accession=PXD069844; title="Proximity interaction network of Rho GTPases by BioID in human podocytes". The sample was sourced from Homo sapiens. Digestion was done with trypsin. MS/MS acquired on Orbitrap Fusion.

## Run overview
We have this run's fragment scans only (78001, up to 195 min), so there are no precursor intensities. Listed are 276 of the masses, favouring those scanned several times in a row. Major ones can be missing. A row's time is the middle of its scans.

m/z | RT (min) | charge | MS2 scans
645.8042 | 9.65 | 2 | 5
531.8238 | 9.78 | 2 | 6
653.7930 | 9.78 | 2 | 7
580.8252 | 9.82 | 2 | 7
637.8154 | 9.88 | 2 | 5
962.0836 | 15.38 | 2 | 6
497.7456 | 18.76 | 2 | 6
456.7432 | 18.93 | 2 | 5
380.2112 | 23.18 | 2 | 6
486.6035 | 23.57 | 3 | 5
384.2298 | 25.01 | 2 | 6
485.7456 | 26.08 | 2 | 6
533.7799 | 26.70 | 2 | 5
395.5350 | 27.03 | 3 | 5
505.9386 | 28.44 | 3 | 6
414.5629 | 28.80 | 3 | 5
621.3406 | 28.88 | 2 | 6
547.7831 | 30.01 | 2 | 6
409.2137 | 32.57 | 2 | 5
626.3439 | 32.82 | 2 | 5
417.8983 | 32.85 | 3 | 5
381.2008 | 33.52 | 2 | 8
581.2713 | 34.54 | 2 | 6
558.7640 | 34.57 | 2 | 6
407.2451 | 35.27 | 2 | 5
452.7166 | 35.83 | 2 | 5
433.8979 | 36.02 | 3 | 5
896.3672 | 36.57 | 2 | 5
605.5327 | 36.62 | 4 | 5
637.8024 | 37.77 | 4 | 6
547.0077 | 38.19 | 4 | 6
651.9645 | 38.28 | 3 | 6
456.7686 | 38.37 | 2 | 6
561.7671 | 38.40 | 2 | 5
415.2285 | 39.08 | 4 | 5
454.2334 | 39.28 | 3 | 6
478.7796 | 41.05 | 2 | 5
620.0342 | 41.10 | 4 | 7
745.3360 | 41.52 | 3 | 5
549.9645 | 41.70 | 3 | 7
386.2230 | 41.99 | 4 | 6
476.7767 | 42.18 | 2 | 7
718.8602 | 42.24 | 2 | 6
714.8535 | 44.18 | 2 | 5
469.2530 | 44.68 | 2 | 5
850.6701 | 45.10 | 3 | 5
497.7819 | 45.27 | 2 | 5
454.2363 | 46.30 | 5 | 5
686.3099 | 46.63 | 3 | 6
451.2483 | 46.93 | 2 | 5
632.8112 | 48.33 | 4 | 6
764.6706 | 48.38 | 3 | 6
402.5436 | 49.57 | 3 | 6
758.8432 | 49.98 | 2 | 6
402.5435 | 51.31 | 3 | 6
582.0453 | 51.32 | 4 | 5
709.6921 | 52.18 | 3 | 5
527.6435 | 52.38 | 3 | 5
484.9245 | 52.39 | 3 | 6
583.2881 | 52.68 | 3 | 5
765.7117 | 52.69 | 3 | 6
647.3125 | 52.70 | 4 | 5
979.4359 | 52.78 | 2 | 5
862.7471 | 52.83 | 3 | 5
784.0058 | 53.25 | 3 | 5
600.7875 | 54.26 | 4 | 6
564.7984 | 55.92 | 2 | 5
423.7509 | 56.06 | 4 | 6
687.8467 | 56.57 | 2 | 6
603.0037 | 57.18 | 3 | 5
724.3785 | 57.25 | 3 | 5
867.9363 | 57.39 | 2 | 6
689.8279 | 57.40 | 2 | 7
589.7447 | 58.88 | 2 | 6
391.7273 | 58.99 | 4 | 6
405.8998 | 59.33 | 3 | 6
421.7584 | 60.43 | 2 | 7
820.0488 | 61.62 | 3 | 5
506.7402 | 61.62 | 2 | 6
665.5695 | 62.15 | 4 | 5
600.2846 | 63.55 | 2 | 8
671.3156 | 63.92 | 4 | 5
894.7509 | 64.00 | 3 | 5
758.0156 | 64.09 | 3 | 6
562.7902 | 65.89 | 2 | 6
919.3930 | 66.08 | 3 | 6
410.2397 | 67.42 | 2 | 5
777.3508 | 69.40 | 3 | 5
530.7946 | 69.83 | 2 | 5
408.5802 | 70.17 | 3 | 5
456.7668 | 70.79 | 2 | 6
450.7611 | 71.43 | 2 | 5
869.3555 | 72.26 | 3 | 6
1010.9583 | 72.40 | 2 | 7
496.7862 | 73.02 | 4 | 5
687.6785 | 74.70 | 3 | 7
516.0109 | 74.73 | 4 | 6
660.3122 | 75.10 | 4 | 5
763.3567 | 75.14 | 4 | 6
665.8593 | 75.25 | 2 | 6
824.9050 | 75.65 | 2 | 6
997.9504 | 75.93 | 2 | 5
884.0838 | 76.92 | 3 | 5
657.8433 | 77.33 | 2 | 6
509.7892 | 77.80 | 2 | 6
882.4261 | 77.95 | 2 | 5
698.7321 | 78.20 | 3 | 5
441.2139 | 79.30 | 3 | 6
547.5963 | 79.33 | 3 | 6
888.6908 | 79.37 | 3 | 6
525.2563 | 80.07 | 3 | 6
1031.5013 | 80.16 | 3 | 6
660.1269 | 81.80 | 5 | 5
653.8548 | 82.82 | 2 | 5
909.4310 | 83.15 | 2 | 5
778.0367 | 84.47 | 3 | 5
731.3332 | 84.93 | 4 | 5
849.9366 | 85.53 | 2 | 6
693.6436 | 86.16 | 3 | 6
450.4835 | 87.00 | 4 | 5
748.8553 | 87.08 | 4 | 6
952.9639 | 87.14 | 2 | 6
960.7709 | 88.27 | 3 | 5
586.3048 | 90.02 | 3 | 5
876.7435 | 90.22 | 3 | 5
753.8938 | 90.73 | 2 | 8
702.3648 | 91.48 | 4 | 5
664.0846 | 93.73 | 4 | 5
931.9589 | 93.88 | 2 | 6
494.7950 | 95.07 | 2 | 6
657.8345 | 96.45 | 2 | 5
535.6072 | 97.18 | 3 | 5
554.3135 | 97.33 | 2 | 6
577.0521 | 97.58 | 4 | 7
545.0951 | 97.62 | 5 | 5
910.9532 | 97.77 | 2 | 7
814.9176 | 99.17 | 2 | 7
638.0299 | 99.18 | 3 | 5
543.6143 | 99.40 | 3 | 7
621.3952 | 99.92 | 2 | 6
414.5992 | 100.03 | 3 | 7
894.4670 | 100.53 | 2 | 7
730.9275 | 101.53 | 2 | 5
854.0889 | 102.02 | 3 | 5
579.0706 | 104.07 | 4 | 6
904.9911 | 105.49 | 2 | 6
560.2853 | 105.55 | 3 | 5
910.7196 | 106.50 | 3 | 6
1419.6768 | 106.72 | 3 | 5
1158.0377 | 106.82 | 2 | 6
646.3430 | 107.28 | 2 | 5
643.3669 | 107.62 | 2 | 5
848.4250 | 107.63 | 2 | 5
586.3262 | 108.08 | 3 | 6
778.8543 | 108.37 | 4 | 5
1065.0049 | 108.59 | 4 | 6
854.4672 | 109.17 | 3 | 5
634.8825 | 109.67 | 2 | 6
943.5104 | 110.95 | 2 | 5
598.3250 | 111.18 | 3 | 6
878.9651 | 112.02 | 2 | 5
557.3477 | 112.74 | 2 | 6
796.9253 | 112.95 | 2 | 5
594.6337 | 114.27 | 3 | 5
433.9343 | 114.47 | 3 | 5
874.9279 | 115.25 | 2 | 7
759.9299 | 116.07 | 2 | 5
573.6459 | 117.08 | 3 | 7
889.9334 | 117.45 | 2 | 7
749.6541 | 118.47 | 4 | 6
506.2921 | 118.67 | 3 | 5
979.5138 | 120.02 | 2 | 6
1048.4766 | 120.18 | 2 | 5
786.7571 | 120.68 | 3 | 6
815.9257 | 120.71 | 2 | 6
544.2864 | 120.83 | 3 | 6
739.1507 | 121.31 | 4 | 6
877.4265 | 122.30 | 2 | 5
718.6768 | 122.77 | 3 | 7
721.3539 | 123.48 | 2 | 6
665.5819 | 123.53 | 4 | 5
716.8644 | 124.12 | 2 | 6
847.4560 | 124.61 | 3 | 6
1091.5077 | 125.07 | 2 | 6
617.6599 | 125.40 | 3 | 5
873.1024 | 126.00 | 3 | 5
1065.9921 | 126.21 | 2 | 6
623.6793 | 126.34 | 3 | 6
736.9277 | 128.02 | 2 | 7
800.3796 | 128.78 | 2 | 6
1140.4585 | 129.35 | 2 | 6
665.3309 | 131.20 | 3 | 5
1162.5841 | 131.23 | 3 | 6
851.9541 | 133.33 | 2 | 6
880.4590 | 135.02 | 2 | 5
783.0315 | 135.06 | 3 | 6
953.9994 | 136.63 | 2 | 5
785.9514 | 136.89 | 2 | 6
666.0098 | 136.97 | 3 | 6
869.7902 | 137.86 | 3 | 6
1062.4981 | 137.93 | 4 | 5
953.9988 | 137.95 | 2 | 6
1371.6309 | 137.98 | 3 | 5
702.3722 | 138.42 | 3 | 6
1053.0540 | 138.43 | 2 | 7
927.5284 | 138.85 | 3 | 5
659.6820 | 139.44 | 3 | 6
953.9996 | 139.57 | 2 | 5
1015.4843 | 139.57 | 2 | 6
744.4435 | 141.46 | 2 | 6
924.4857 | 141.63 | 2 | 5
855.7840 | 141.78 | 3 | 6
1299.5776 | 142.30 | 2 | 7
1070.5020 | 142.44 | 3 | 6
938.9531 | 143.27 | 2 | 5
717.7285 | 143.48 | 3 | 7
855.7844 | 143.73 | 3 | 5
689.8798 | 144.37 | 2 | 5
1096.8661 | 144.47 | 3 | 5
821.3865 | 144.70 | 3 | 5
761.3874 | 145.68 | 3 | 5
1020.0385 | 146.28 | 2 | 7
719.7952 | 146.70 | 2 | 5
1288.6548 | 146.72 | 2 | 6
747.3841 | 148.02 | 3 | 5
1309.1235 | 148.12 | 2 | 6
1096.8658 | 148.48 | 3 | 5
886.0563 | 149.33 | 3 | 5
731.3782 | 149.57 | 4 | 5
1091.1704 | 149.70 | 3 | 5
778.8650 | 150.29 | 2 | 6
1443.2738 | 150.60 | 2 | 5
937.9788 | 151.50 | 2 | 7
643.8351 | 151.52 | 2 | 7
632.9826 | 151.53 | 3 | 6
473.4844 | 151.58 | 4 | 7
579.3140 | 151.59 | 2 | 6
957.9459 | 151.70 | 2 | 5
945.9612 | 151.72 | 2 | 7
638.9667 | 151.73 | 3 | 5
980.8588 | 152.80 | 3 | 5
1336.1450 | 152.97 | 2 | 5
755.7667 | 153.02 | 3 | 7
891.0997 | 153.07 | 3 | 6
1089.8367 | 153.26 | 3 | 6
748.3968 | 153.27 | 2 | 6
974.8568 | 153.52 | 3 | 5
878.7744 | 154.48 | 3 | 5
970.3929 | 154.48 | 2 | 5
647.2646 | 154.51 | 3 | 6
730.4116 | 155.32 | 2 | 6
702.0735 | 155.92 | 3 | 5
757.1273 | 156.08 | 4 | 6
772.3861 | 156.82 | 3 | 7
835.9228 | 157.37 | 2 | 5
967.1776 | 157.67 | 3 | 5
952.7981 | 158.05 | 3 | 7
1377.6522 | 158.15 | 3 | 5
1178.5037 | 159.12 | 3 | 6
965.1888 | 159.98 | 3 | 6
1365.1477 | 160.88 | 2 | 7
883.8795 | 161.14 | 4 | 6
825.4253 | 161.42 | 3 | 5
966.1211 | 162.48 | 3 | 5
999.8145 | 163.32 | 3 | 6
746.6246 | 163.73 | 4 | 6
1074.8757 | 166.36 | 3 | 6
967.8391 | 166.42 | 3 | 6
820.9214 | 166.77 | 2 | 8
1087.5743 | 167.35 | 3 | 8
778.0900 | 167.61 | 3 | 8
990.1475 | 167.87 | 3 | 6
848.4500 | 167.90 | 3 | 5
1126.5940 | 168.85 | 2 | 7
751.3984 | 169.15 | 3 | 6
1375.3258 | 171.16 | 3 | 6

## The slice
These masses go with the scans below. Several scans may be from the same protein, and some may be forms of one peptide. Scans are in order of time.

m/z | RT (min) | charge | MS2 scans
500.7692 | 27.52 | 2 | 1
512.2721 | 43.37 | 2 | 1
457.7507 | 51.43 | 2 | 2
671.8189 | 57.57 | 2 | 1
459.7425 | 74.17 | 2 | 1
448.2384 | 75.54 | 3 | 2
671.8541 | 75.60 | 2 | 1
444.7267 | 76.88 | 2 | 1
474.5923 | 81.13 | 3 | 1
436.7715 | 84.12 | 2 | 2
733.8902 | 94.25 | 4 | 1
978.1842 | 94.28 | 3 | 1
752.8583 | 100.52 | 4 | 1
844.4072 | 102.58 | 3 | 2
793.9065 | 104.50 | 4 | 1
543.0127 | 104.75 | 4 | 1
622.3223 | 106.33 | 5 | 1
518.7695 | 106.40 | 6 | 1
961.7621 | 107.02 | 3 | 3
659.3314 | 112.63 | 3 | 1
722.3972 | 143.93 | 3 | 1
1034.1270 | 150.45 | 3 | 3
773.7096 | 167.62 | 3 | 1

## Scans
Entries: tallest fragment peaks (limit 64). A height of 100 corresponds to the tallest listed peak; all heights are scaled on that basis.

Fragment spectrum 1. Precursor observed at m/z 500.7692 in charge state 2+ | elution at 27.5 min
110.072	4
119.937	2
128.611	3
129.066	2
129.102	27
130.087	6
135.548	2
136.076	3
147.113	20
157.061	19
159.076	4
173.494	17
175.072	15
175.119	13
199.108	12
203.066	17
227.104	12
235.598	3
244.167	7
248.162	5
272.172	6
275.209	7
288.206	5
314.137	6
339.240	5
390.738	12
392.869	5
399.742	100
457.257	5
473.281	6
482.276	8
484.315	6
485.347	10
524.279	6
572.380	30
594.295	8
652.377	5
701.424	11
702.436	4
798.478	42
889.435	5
Explained peaks: 147.113 = y1, 275.209 = y2, 485.347 = y4, 572.380 = y5, 701.424 = y6, 798.478 = y7, 399.742 = y7^2+, 457.257 = y8^2+, 203.066 = b2, 129.102 = y1-H2O, 130.087 = y1-NH3, 390.738 = y7-H2O^2+, 175.072 = a2, 199.108 = internal-PE-CO, 227.104 = internal-PE, 314.137 = internal-PES, 339.240 = internal-PIK, 524.279 = internal-PESPI
Suggested sequence: SDPESPIKK (near certain, 99%)
Protein: EH domain-binding protein 1 (EHBP1, Q8NDI1)

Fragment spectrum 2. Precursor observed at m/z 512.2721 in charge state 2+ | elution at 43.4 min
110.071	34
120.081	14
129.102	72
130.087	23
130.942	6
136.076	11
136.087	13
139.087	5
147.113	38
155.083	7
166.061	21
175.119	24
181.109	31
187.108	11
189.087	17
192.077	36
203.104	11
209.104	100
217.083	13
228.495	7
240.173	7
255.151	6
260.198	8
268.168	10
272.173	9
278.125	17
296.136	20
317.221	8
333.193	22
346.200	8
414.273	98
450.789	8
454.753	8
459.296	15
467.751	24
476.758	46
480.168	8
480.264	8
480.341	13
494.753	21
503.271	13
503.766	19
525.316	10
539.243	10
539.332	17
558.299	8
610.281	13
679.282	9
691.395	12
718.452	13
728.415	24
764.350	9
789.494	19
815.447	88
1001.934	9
Explained peaks: 147.113 = y1, 260.198 = y2, 317.221 = y3, 414.273 = y4, 728.415 = y6, 815.447 = y7, 476.758 = y8^2+, 209.104 = b2, 296.136 = b3, 610.281 = b5, 764.350 = b7, 129.102 = y1-H2O, 130.087 = y1-NH3, 467.751 = y8-H2O^2+, 278.125 = b3-H2O, 181.109 = a2, 503.271 = prec-H2O^2+, 503.766 = prec-NH3^2+, 155.083 = internal-PG, 268.168 = internal-PGI, 539.243 = internal-HSWQ, 110.071 = H immonium
Suggested sequence: AHSWQPGIK (near certain, 99%)
Protein: EH domain-binding protein 1 (EHBP1, Q8NDI1)

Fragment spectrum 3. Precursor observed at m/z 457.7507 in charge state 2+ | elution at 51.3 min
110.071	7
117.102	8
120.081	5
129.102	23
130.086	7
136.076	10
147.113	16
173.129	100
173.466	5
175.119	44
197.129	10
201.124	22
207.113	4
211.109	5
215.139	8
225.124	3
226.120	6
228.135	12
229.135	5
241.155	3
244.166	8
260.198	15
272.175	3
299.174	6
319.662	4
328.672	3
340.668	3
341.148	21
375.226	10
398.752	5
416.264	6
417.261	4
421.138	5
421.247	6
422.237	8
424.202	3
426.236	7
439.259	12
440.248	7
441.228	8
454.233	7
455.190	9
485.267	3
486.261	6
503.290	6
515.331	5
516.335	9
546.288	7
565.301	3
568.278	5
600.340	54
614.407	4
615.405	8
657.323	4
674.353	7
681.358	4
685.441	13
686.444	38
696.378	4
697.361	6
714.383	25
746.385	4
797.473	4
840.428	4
Explained peaks: 147.113 = y1, 260.198 = y2, 375.226 = y3, 503.290 = y4, 600.340 = y5, 714.383 = y6, 201.124 = b2, 129.102 = y1-H2O, 130.086 = y1-NH3, 486.261 = y4-NH3, 696.378 = y6-H2O, 697.361 = y6-NH3, 173.129 = a2, 341.148 = internal-PQD, 454.233 = internal-PQDI, 455.190 = internal-NPQD
Suggested sequence: SLNPQDIK (near certain, 99%)
Protein: EH domain-binding protein 1 (EHBP1, Q8NDI1)

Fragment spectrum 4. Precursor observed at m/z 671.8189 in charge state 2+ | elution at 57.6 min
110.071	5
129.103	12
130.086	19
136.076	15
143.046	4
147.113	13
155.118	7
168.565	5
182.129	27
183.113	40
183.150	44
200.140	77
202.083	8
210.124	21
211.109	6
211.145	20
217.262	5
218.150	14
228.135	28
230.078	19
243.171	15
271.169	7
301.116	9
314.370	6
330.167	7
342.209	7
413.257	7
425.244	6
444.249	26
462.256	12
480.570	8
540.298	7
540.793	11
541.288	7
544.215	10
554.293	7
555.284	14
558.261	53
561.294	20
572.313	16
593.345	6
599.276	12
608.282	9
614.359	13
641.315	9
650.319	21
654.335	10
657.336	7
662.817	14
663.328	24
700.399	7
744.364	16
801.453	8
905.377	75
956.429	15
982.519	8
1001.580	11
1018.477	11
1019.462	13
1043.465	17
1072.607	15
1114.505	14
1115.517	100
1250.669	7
Explained peaks: 147.113 = y1, 218.150 = y2, 444.249 = y4, 572.313 = y5, 744.364 = y7, 905.377 = y8, 1018.477 = y9, 1115.517 = y10, 558.261 = y10^2+, 228.135 = b2, 599.276 = b5, 129.103 = y1-H2O, 130.086 = y1-NH3, 330.167 = y3-NH3, 554.293 = y5-H2O, 555.284 = y5-NH3, 210.124 = b2-H2O, 211.109 = b2-NH3, 200.140 = a2, 662.817 = prec-H2O^2+, 183.150 = internal-PI-CO, 211.145 = internal-PI, 301.116 = internal-GDQ, 544.215 = internal-PIC(cm)GD
Suggested sequence: QVPIC(cm)GDQPEAK (near certain, 99%)
Protein: Metalloreductase STEAP3 (STEAP3, Q658P3)

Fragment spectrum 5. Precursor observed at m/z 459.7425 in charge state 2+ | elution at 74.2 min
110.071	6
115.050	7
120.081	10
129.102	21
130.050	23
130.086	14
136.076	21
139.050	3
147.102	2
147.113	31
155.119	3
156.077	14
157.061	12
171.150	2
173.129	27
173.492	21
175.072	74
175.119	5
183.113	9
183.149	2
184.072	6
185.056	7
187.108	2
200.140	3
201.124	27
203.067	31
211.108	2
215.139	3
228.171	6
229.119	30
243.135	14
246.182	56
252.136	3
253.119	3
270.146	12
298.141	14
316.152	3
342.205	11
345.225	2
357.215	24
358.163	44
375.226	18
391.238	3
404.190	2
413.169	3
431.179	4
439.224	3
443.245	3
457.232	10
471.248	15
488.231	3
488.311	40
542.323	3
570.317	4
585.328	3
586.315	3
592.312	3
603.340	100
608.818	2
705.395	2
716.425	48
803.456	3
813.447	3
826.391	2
Explained peaks: 147.113 = y1, 246.182 = y2, 375.226 = y3, 488.311 = y4, 603.340 = y5, 716.425 = y6, 803.456 = y7, 203.067 = b2, 316.152 = b3, 431.179 = b4, 129.102 = y1-H2O, 130.086 = y1-NH3, 228.171 = y2-H2O, 357.215 = y3-H2O, 585.328 = y5-H2O, 586.315 = y5-NH3, 185.056 = b2-H2O, 298.141 = b3-H2O, 413.169 = b4-H2O, 175.072 = a2, 173.129 = internal-SL-CO, 183.113 = internal-SL-H2O, 201.124 = internal-SL, 215.139 = internal-IE-CO, 229.119 = internal-LD, 243.135 = internal-IE, 342.205 = internal-LDI, 358.163 = internal-DIE, 457.232 = internal-DIEV, 471.248 = internal-LDIE
Suggested sequence: DSLDIEVK (near certain, 99%)
Protein: Endophilin-A2 (SH3GL1, Q99961) (or a close relative)

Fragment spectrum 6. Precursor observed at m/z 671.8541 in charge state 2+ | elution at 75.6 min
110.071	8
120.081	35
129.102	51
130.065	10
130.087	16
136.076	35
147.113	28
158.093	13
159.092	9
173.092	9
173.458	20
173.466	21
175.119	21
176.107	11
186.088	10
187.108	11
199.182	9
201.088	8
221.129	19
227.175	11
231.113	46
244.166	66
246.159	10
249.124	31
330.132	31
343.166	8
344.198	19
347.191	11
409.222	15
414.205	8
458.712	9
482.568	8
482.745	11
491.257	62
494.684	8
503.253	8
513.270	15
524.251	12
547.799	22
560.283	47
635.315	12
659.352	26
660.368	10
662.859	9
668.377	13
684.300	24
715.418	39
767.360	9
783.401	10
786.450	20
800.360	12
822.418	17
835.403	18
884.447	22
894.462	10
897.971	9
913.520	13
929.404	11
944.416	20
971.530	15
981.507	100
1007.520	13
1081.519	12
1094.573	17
Explained peaks: 147.113 = y1, 347.191 = y3, 668.377 = y6, 783.401 = y7, 884.447 = y8, 981.507 = y9, 491.257 = y9^2+, 1094.573 = y10, 547.799 = y10^2+, 249.124 = b2, 129.102 = y1-H2O, 130.087 = y1-NH3, 482.745 = y9-NH3^2+, 231.113 = b2-H2O, 344.198 = b3-H2O, 221.129 = a2, 662.859 = prec-H2O^2+, 635.315 = internal-PTDHAL, 110.071 = H immonium, 120.081 = F immonium
Suggested sequence: FTLPTDHALAEK (near certain, 99%)
Protein: Metalloreductase STEAP3 (STEAP3, Q658P3)

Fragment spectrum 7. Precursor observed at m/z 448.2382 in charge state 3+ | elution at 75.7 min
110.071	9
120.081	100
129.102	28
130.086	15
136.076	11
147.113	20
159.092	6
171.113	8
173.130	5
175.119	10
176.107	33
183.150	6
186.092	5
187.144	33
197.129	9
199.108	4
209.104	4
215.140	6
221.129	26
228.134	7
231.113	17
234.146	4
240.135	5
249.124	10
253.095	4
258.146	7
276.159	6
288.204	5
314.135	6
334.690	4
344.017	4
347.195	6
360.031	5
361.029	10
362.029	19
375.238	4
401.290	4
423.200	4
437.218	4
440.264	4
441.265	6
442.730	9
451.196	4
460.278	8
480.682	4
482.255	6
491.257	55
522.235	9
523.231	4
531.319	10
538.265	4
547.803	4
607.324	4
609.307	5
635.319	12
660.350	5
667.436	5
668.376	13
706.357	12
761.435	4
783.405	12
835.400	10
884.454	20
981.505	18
Same neutral mass as scan 6, in a different charge state and at about the same time. Shared peaks include scan 6's y1, y3, y6, y7, y8, y9, y9^2+ and y10^2+.
Explained peaks: 147.113 = y1, 276.159 = y2, 347.195 = y3, 460.278 = y4, 531.319 = y5, 668.376 = y6, 334.690 = y6^2+, 783.405 = y7, 884.454 = y8, 442.730 = y8^2+, 981.505 = y9, 491.257 = y9^2+, 547.803 = y10^2+, 249.124 = b2, 129.102 = y1-H2O, 130.086 = y1-NH3, 258.146 = y2-H2O, 482.255 = y9-H2O^2+, 231.113 = b2-H2O, 221.129 = a2, 171.113 = internal-PT-CO, 187.144 = internal-TL-CO, 197.129 = internal-TL-H2O, 199.108 = internal-PT, 209.104 = internal-HA, 215.140 = internal-TL, 253.095 = internal-DH, 314.135 = internal-PTD, 437.218 = internal-DHAL, 451.196 = internal-PTDH, 522.235 = internal-PTDHA, 635.319 = internal-PTDHAL, 110.071 = H immonium, 120.081 = F immonium
Suggested sequence: FTLPTDHALAEK (near certain, 99%)
Protein: Metalloreductase STEAP3 (STEAP3, Q658P3)

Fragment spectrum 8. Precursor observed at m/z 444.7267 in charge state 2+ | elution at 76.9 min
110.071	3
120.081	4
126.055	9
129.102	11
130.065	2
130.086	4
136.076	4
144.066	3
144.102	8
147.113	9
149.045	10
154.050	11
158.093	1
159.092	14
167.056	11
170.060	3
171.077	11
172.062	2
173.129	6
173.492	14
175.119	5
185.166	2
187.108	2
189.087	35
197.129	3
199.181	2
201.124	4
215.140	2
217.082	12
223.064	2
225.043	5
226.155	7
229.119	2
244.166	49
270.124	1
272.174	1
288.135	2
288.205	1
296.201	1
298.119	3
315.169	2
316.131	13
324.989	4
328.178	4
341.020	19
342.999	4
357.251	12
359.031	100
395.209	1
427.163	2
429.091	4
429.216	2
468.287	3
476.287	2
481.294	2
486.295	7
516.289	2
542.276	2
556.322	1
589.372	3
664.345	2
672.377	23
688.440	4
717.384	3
Explained peaks: 147.113 = y1, 244.166 = y2, 357.251 = y3, 486.295 = y4, 672.377 = y5, 217.082 = b2, 129.102 = y1-H2O, 130.086 = y1-NH3, 226.155 = y2-H2O, 468.287 = y4-H2O, 328.178 = y5-NH3^2+, 189.087 = a2, 429.216 = internal-WEL, 159.092 = W immonium
Suggested sequence: SEWELPK (near certain, 99%)
Protein: Rho GTPase-activating protein 12 (ARHGAP12, Q8IWW6)

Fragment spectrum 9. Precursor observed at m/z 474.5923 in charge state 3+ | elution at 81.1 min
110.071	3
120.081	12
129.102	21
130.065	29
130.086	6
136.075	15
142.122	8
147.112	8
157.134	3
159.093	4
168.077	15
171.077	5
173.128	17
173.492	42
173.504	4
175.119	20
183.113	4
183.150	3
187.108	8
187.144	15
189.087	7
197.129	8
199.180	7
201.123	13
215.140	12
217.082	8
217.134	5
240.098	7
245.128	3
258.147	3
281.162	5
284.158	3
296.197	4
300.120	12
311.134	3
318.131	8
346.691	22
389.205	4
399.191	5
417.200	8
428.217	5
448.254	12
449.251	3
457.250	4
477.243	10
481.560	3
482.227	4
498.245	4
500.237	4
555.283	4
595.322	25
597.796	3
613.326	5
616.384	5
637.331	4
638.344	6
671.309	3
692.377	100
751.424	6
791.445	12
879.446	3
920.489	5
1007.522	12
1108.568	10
Explained peaks: 175.119 = y1, 448.254 = y3, 595.322 = y4, 692.377 = y5, 346.691 = y5^2+, 791.445 = y6, 920.489 = y7, 1007.522 = y8, 1108.568 = y9, 215.140 = b2, 197.129 = b2-H2O, 296.197 = b3-H2O, 613.326 = b6-H2O, 187.144 = a2, 171.077 = internal-TS-H2O, 173.128 = internal-TV-CO, 183.113 = internal-TV-H2O, 189.087 = internal-TS, 201.123 = internal-TV, 217.082 = internal-SE, 217.134 = internal-PF-CO, 245.128 = internal-PF, 300.120 = internal-TSE-H2O, 318.131 = internal-TSE, 389.205 = internal-TVTS, 417.200 = internal-VTSE, 120.081 = F immonium
Suggested sequence: ITVTSEVPFSK(cm)R (likely, 75%)
Protein: Large ribosomal subunit protein eL22 (RPL22, P35268), if the peptide is right

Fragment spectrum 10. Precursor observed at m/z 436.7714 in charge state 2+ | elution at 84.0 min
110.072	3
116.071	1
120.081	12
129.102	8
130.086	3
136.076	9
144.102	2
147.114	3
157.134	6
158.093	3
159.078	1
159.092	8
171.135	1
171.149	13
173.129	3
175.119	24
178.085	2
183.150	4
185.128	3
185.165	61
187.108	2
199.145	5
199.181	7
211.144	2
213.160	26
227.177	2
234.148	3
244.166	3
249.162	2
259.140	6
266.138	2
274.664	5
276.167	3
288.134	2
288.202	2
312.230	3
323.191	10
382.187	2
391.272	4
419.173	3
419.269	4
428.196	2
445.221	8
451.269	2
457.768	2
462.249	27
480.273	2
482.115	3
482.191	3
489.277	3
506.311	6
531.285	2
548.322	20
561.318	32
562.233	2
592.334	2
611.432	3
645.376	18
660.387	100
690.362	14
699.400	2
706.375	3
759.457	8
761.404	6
Explained peaks: 175.119 = y1, 276.167 = y2, 462.249 = y3, 561.318 = y4, 660.387 = y5, 759.457 = y6, 213.160 = b2, 312.230 = b3, 158.093 = y1-NH3, 259.140 = y2-NH3, 445.221 = y3-NH3, 185.165 = a2, 171.149 = internal-VV-CO, 199.145 = internal-VV, 288.134 = internal-WT, 159.092 = W immonium
Suggested sequence: LVVVWTR (near certain, 99%)
Protein: EH domain-binding protein 1 (EHBP1, Q8NDI1) (or a close relative)

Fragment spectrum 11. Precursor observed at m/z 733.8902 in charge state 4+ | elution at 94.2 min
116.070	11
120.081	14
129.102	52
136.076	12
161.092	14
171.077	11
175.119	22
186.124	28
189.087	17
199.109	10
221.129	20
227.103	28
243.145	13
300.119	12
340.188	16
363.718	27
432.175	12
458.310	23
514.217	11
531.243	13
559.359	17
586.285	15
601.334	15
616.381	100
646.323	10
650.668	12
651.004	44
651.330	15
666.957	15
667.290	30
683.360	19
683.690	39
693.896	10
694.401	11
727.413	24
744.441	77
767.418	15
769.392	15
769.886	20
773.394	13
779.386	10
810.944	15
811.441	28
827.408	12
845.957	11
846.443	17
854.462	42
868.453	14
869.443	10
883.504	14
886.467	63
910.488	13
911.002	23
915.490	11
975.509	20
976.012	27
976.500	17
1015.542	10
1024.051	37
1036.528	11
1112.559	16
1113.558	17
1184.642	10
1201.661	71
Explained peaks: 175.119 = y1, 458.310 = y4, 559.359 = y5, 616.381 = y6, 744.441 = y7, 1201.661 = y12, 601.334 = y12^2+, 693.896 = y14^2+, 767.418 = y15^2+, 810.944 = y16^2+, 854.462 = y17^2+, 911.002 = y18^2+, 1024.051 = y20^2+, 915.490 = y26^3+, 189.087 = b2, 432.175 = b4, 531.243 = b5, 773.394 = b7, 886.467 = b8, 1112.559 = b10, 727.413 = y7-NH3, 363.718 = y7-H2O^2+, 1184.642 = y12-NH3, 845.957 = y17-NH3^2+, 1015.542 = y20-NH3^2+, 171.077 = b2-H2O, 300.119 = b3-H2O, 514.217 = b5-NH3, 868.453 = b8-H2O, 869.443 = b8-NH3, 1036.528 = b20-H2O^2+, 161.092 = a2, 186.124 = internal-GK, 199.109 = internal-PE-CO, 227.103 = internal-PE, 243.145 = internal-NK, 340.188 = internal-LPE, 586.285 = internal-PSSSVQ, 120.081 = F immonium, 694.401 = y14^2+ isotope, 811.441 = y16^2+ isotope, 1113.558 = b10 isotope
Suggested sequence: STENVNKLPELSSFGKPSSSVQGTGLIR (near certain, 99%)
Protein: Rho GTPase-activating protein 12 (ARHGAP12, Q8IWW6)

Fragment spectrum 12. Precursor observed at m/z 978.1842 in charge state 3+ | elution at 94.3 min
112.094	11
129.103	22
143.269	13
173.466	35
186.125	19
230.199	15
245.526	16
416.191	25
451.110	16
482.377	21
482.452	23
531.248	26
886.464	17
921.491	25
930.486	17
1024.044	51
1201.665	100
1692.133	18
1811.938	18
The same neutral mass as scan 11, in a different charge state and at about the same time. The peaks in common include that scan's b5, b8, y12 and y20^2+.
Explained peaks: 1201.665 = y12, 1024.044 = y20^2+, 531.248 = b5, 886.464 = b8, 1811.938 = b17-NH3, 186.125 = internal-GK
Suggested sequence: STENVNKLPELSSFGKPSSSVQGTGLIR (toss-up, 60%)
Protein: Rho GTPase-activating protein 12 (ARHGAP12, Q8IWW6), if the peptide is right

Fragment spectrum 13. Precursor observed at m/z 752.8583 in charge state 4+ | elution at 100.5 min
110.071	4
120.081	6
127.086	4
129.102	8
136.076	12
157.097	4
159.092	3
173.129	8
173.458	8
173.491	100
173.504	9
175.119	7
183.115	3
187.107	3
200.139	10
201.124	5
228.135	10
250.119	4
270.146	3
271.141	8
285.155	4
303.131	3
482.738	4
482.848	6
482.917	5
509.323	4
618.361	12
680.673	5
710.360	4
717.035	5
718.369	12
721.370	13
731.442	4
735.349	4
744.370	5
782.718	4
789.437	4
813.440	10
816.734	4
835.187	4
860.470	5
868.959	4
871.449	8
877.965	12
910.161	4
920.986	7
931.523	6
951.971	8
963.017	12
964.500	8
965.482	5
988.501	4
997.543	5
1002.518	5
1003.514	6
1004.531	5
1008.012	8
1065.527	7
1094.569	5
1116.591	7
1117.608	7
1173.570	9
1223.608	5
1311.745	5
Explained peaks: 175.119 = y1, 618.361 = y5, 731.442 = y6, 860.470 = y7, 931.523 = y8, 1094.569 = y9, 871.449 = y14^2+, 920.986 = y15^2+, 964.500 = y16^2+, 1008.012 = y17^2+, 710.360 = y18^3+, 1223.608 = y21^2+, 157.097 = b2, 271.141 = b3, 200.139 = y3-NH3^2+, 129.102 = a2, 303.131 = internal-TNS, 120.081 = F immonium, 136.076 = Y immonium
Suggested sequence: VGNYETDTNSSVDQEKFYAELSDLKR (near certain, 99%)
Protein: EH domain-binding protein 1 (EHBP1, Q8NDI1)

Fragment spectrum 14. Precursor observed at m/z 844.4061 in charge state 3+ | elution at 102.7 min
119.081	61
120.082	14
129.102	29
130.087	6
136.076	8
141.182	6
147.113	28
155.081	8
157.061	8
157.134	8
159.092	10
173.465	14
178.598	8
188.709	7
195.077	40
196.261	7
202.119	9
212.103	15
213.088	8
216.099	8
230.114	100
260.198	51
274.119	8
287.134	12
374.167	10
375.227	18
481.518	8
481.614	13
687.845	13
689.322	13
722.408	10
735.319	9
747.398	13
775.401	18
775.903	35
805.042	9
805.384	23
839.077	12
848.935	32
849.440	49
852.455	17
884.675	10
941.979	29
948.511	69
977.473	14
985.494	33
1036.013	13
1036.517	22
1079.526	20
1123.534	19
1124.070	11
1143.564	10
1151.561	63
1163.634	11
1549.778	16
Explained peaks: 147.113 = y1, 260.198 = y2, 375.227 = y3, 722.408 = y6, 948.511 = y8, 1163.634 = y10, 1549.778 = y14, 775.401 = y14^2+, 848.935 = y15^2+, 941.979 = y16^2+, 985.494 = y17^2+, 1036.013 = y18^2+, 1079.526 = y19^2+, 1151.561 = y21^2+, 230.114 = b2, 287.134 = b3, 374.167 = b4, 129.102 = y1-H2O, 130.087 = y1-NH3, 212.103 = b2-H2O, 213.088 = b2-NH3, 202.119 = a2, 216.099 = internal-QS, 274.119 = internal-SW, 120.082 = F immonium, 159.092 = W immonium, 849.440 = y15^2+ isotope, 1036.517 = y18^2+ isotope
Suggested sequence: TQGSSTSWFGSNQSKPEFTVDLK (near certain, 99%)
Protein: Rho GTPase-activating protein 12 (ARHGAP12, Q8IWW6)

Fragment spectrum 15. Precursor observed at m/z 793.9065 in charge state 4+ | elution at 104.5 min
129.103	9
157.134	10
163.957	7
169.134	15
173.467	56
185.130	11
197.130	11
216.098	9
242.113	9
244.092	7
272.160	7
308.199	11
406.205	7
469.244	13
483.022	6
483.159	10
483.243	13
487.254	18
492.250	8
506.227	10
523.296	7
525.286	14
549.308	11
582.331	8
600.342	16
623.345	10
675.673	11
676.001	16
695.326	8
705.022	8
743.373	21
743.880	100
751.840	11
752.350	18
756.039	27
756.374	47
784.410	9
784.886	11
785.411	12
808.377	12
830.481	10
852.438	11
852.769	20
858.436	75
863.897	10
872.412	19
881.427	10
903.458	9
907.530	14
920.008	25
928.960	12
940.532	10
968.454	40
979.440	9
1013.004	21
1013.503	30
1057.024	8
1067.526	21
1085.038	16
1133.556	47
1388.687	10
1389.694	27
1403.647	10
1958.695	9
Explained peaks: 406.205 = y4, 751.840 = y13^2+, 808.377 = y14^2+, 872.412 = y15^2+, 928.960 = y16^2+, 1013.004 = y18^2+, 675.673 = y18^3+, 1085.038 = y20^2+, 1133.556 = y21^2+, 756.039 = y21^3+, 858.436 = y24^3+, 743.880 = y28^4+, 487.254 = b5, 600.342 = b6, 907.530 = b9, 863.897 = y15-NH3^2+, 469.244 = b5-H2O, 582.331 = b6-H2O, 308.199 = internal-LPP, 549.308 = internal-PPLPGS, 676.001 = y18^3+ isotope, 756.374 = y21^3+ isotope, 1013.503 = y18^2+ isotope
Suggested sequence: ISQSALPPLPGSPAIQINGEWETHKDSSGR (very likely, 90%)
Protein: Rho GTPase-activating protein 12 (ARHGAP12, Q8IWW6)

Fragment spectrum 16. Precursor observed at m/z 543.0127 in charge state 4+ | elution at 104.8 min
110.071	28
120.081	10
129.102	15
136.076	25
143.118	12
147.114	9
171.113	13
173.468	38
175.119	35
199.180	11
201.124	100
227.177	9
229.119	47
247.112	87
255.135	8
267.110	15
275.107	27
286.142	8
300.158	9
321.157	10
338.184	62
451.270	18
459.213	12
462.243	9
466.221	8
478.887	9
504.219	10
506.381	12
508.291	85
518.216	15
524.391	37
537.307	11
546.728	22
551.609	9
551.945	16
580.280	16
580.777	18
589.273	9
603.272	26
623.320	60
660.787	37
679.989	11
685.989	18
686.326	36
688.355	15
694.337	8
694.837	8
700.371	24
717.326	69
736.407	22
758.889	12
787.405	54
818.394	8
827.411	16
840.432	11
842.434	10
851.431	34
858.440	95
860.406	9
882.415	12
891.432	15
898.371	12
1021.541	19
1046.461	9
Explained peaks: 175.119 = y1, 338.184 = y2, 451.270 = y3, 508.291 = y4, 623.320 = y5, 736.407 = y6, 851.431 = y7, 1021.541 = y9, 551.609 = y14^3+, 891.432 = y15^2+, 685.989 = y17^3+, 275.107 = b2, 882.415 = b7, 603.272 = b10^2+, 717.326 = b12^2+, 321.157 = y2-NH3, 818.394 = y14-NH3^2+, 247.112 = a2, 143.118 = internal-GL-CO, 171.113 = internal-GL, 201.124 = internal-VE-CO, 229.119 = internal-VE, 267.110 = internal-EH, 286.142 = internal-GLD, 110.071 = H immonium, 136.076 = Y immonium, 551.945 = y14^3+ isotope, 686.326 = y17^3+ isotope
Suggested sequence: LC(cm)IEHVEEHGLDIDGIYR (near certain, 99%)
Protein: Rho GTPase-activating protein 12 (ARHGAP12, Q8IWW6)

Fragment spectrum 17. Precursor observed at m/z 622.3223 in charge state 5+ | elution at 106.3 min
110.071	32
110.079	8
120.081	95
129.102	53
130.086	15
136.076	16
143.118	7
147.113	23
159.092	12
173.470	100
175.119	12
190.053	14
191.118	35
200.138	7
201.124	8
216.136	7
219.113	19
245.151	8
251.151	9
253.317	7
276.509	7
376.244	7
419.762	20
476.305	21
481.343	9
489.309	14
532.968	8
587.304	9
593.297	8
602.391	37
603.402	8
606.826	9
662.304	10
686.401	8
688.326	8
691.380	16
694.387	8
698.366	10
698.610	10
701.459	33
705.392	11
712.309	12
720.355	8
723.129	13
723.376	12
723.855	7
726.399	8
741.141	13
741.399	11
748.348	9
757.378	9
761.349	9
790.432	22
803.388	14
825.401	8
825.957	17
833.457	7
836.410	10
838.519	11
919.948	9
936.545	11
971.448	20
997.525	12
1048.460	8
Explained peaks: 147.113 = y1, 489.309 = y5, 602.391 = y6, 701.459 = y7, 838.519 = y8, 419.762 = y8^2+, 476.305 = y9^2+, 691.380 = y12^2+, 532.968 = y14^3+, 219.113 = b2, 129.102 = y1-H2O, 130.086 = y1-NH3, 790.432 = y14-NH3^2+, 191.118 = a2, 216.136 = internal-SK, 251.151 = internal-IH, 110.071 = H immonium, 120.081 = F immonium, 159.092 = W immonium
Suggested sequence: FAVNHDEKLDLNDSKWEDIHVITGALK (very likely, 90%)
Protein: Rho GTPase-activating protein 12 (ARHGAP12, Q8IWW6)

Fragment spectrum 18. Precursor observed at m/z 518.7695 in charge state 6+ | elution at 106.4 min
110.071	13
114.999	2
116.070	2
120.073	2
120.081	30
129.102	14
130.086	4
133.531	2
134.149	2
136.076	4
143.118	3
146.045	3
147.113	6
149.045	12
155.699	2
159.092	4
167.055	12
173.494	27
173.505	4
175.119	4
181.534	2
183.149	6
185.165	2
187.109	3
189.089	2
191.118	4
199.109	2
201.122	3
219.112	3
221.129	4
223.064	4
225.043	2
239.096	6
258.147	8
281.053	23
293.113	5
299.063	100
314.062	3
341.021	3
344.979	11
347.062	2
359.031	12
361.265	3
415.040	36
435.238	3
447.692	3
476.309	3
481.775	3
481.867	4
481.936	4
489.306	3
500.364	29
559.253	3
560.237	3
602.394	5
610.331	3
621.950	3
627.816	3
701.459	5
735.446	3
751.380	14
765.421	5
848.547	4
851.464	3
The same neutral mass as scan 17, at another charge and at about the same time. Shared peaks include that scan's b2, y1, y5, y6, y7 and y9^2+.
Explained peaks: 147.113 = y1, 489.306 = y5, 602.394 = y6, 701.459 = y7, 476.309 = y9^2+, 219.112 = b2, 129.102 = y1-H2O, 130.086 = y1-NH3, 191.118 = a2, 110.071 = H immonium, 120.081 = F immonium, 159.092 = W immonium
Suggested sequence: FAVNHDEKLDLNDSKWEDIHVITGALK (toss-up, 60%)
Protein: Rho GTPase-activating protein 12 (ARHGAP12, Q8IWW6), if the peptide is right

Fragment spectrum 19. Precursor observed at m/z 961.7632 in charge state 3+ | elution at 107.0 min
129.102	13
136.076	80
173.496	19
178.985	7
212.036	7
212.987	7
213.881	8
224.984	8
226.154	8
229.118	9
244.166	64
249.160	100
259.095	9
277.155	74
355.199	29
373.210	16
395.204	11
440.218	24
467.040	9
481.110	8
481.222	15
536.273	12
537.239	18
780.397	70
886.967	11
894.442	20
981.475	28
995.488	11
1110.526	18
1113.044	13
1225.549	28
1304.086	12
Explained peaks: 244.166 = y2, 373.210 = y3, 536.273 = y4, 780.397 = y6, 894.442 = y7, 981.475 = y8, 1110.526 = y9, 1225.549 = y10, 1304.086 = y22^2+, 277.155 = b2, 440.218 = b3, 129.102 = y1-H2O, 226.154 = y2-H2O, 355.199 = y3-H2O, 249.160 = a2, 229.118 = internal-LD, 259.095 = internal-EE, 537.239 = internal-PFYE, 136.076 = Y immonium
Suggested sequence: YLYADSSKTEEEELDESNPFYEPK (very likely, 90%)
Protein: EH domain-binding protein 1 (EHBP1, Q8NDI1)

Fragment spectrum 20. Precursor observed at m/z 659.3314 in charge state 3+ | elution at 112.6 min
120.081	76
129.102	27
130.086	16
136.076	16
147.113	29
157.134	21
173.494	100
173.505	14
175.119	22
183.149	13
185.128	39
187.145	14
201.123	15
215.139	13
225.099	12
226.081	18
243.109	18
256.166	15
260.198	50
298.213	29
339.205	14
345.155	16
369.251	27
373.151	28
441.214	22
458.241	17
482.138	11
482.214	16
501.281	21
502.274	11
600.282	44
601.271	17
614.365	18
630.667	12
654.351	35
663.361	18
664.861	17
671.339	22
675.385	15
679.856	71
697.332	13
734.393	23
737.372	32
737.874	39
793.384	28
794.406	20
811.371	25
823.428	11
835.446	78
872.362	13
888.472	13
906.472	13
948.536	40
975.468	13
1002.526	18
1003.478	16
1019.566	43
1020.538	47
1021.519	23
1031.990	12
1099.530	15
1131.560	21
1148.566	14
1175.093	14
Explained peaks: 147.113 = y1, 260.198 = y2, 793.384 = y6, 906.472 = y7, 1148.566 = y9, 679.856 = y11^2+, 737.372 = y12^2+, 243.109 = b2, 129.102 = y1-H2O, 130.086 = y1-NH3, 1003.478 = y8-NH3, 671.339 = y11-NH3^2+, 225.099 = b2-H2O, 226.081 = b2-NH3, 373.151 = b3-NH3, 600.282 = b5-H2O, 601.271 = b5-NH3, 697.332 = b6-H2O, 339.205 = internal-PLQ, 120.081 = F immonium, 737.874 = y12^2+ isotope
Suggested sequence: QNFIDPLQNLC(cm)EKDLK (near certain, 99%)
Protein: Endophilin-A2 (SH3GL1, Q99961)

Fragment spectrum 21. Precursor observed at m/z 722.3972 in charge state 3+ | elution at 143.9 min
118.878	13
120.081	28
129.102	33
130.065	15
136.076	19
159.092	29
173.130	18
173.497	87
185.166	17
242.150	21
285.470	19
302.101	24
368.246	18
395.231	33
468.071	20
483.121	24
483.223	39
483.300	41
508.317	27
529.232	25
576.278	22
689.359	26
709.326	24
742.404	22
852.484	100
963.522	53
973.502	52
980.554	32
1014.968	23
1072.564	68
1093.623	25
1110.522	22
Explained peaks: 395.231 = y3, 508.317 = y4, 852.484 = y8, 980.554 = y9, 1093.623 = y10, 973.502 = b8, 1072.564 = b9, 129.102 = y1-H2O, 963.522 = y9-NH3, 242.150 = internal-LQ, 120.081 = F immonium, 159.092 = W immonium
Suggested sequence: KNWLSSWAVLQGSSLLFTK (very likely, 90%)
Protein: Rho GTPase-activating protein 12 (ARHGAP12, Q8IWW6)

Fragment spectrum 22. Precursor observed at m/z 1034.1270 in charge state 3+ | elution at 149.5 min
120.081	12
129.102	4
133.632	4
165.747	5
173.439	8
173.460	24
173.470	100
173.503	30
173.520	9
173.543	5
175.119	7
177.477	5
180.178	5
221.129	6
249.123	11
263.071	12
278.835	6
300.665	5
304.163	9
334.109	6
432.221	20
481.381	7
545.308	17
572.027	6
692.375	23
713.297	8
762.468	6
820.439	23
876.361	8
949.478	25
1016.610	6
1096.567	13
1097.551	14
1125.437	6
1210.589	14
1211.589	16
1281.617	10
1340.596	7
Explained peaks: 175.119 = y1, 304.163 = y2, 432.221 = y3, 545.308 = y4, 692.375 = y5, 820.439 = y6, 949.478 = y7, 1210.589 = y9, 1281.617 = y10, 249.123 = b2, 876.361 = b7, 221.129 = a2, 334.109 = internal-M(ox)DA, 120.081 = F immonium, 1211.589 = y9 isotope
Suggested sequence: FTLDC(cm)THPVEDGIM(ox)DAANFEQFLQER (very likely, 90%)
Protein: Large ribosomal subunit protein eL22 (RPL22, P35268)

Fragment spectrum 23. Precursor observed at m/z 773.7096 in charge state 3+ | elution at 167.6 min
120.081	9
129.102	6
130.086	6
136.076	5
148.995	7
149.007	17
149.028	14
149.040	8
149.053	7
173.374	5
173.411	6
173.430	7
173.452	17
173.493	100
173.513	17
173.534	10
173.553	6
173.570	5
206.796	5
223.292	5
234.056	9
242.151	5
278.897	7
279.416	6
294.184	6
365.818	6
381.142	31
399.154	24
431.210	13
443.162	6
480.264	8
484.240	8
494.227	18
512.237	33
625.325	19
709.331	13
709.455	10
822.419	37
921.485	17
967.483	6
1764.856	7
Explained peaks: 294.184 = y2, 480.264 = y3, 709.331 = y5, 822.419 = y6, 921.485 = y7, 399.154 = b4, 512.237 = b5, 625.325 = b6, 129.102 = y1-H2O, 130.086 = y1-NH3, 381.142 = b4-H2O, 494.227 = b5-H2O, 484.240 = a5, 242.151 = internal-IQ, 120.081 = F immonium
Suggested sequence: (pyro)-QGTELLIQSDNDTVINDWFK (very likely, 90%)
Protein: Rho GTPase-activating protein 12 (ARHGAP12, Q8IWW6)

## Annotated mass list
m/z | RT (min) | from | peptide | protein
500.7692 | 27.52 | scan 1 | SDPESPIKK | EHBP1
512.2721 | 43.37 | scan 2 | AHSWQPGIK | EHBP1
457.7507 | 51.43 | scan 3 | SLNPQDIK | EHBP1
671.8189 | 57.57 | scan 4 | QVPIC(cm)GDQPEAK | STEAP3
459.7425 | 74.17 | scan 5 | DSLDIEVK | SH3GL1 (or a close relative)
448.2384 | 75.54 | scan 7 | FTLPTDHALAEK | STEAP3
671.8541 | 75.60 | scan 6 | FTLPTDHALAEK | STEAP3
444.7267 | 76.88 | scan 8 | SEWELPK | ARHGAP12
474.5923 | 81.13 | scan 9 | ITVTSEVPFSK(cm)R (uncertain) | RPL22, if the peptide is right
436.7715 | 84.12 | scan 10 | LVVVWTR | EHBP1 (or a close relative)
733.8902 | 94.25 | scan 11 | STENVNKLPELSSFGKPSSSVQGTGLIR | ARHGAP12
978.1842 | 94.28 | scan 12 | STENVNKLPELSSFGKPSSSVQGTGLIR (uncertain) | ARHGAP12, if the peptide is right
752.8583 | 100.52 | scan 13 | VGNYETDTNSSVDQEKFYAELSDLKR | EHBP1
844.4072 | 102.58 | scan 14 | TQGSSTSWFGSNQSKPEFTVDLK | ARHGAP12
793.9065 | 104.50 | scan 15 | ISQSALPPLPGSPAIQINGEWETHKDSSGR | ARHGAP12
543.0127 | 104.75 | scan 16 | LC(cm)IEHVEEHGLDIDGIYR | ARHGAP12
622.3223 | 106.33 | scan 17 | FAVNHDEKLDLNDSKWEDIHVITGALK | ARHGAP12
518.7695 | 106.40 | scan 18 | FAVNHDEKLDLNDSKWEDIHVITGALK (uncertain) | ARHGAP12, if the peptide is right
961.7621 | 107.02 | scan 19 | YLYADSSKTEEEELDESNPFYEPK | EHBP1
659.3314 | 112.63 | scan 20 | QNFIDPLQNLC(cm)EKDLK | SH3GL1
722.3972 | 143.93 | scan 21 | KNWLSSWAVLQGSSLLFTK | ARHGAP12
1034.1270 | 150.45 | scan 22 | FTLDC(cm)THPVEDGIM(ox)DAANFEQFLQER | RPL22
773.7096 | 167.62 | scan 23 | (pyro)-QGTELLIQSDNDTVINDWFK | ARHGAP12

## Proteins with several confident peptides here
- Scans 1, 2, 3, 10, 13 and 19: 6 peptides of EH domain-binding protein 1 (EHBP1, Q8NDI1). These scans cover residues 40-46, 55-63, 353-376, 494-501, 568-593 and 747-755 of its 1231 residues. 1 of the peptides could also come from a close relative.
- Scans 4, 6 and 7: 2 peptides of Metalloreductase STEAP3 (STEAP3, Q658P3). These scans cover residues 164-175 and 473-484 of its 488 residues.
- Scans 5 and 20: 2 peptides of Endophilin-A2 (SH3GL1, Q99961). These scans cover residues 129-152 of its 368 residues. 1 of the peptides could also come from a close relative.
- Scans 8, 11, 14, 15, 16, 17, 21 and 23: 8 peptides of Rho GTPase-activating protein 12 (ARHGAP12, Q8IWW6). These scans cover residues 103-130, 251-280, 384-390, 484-525, 549-568, 675-692 and 705-731 of its 846 residues. Scans 12 and 18 may belong here too.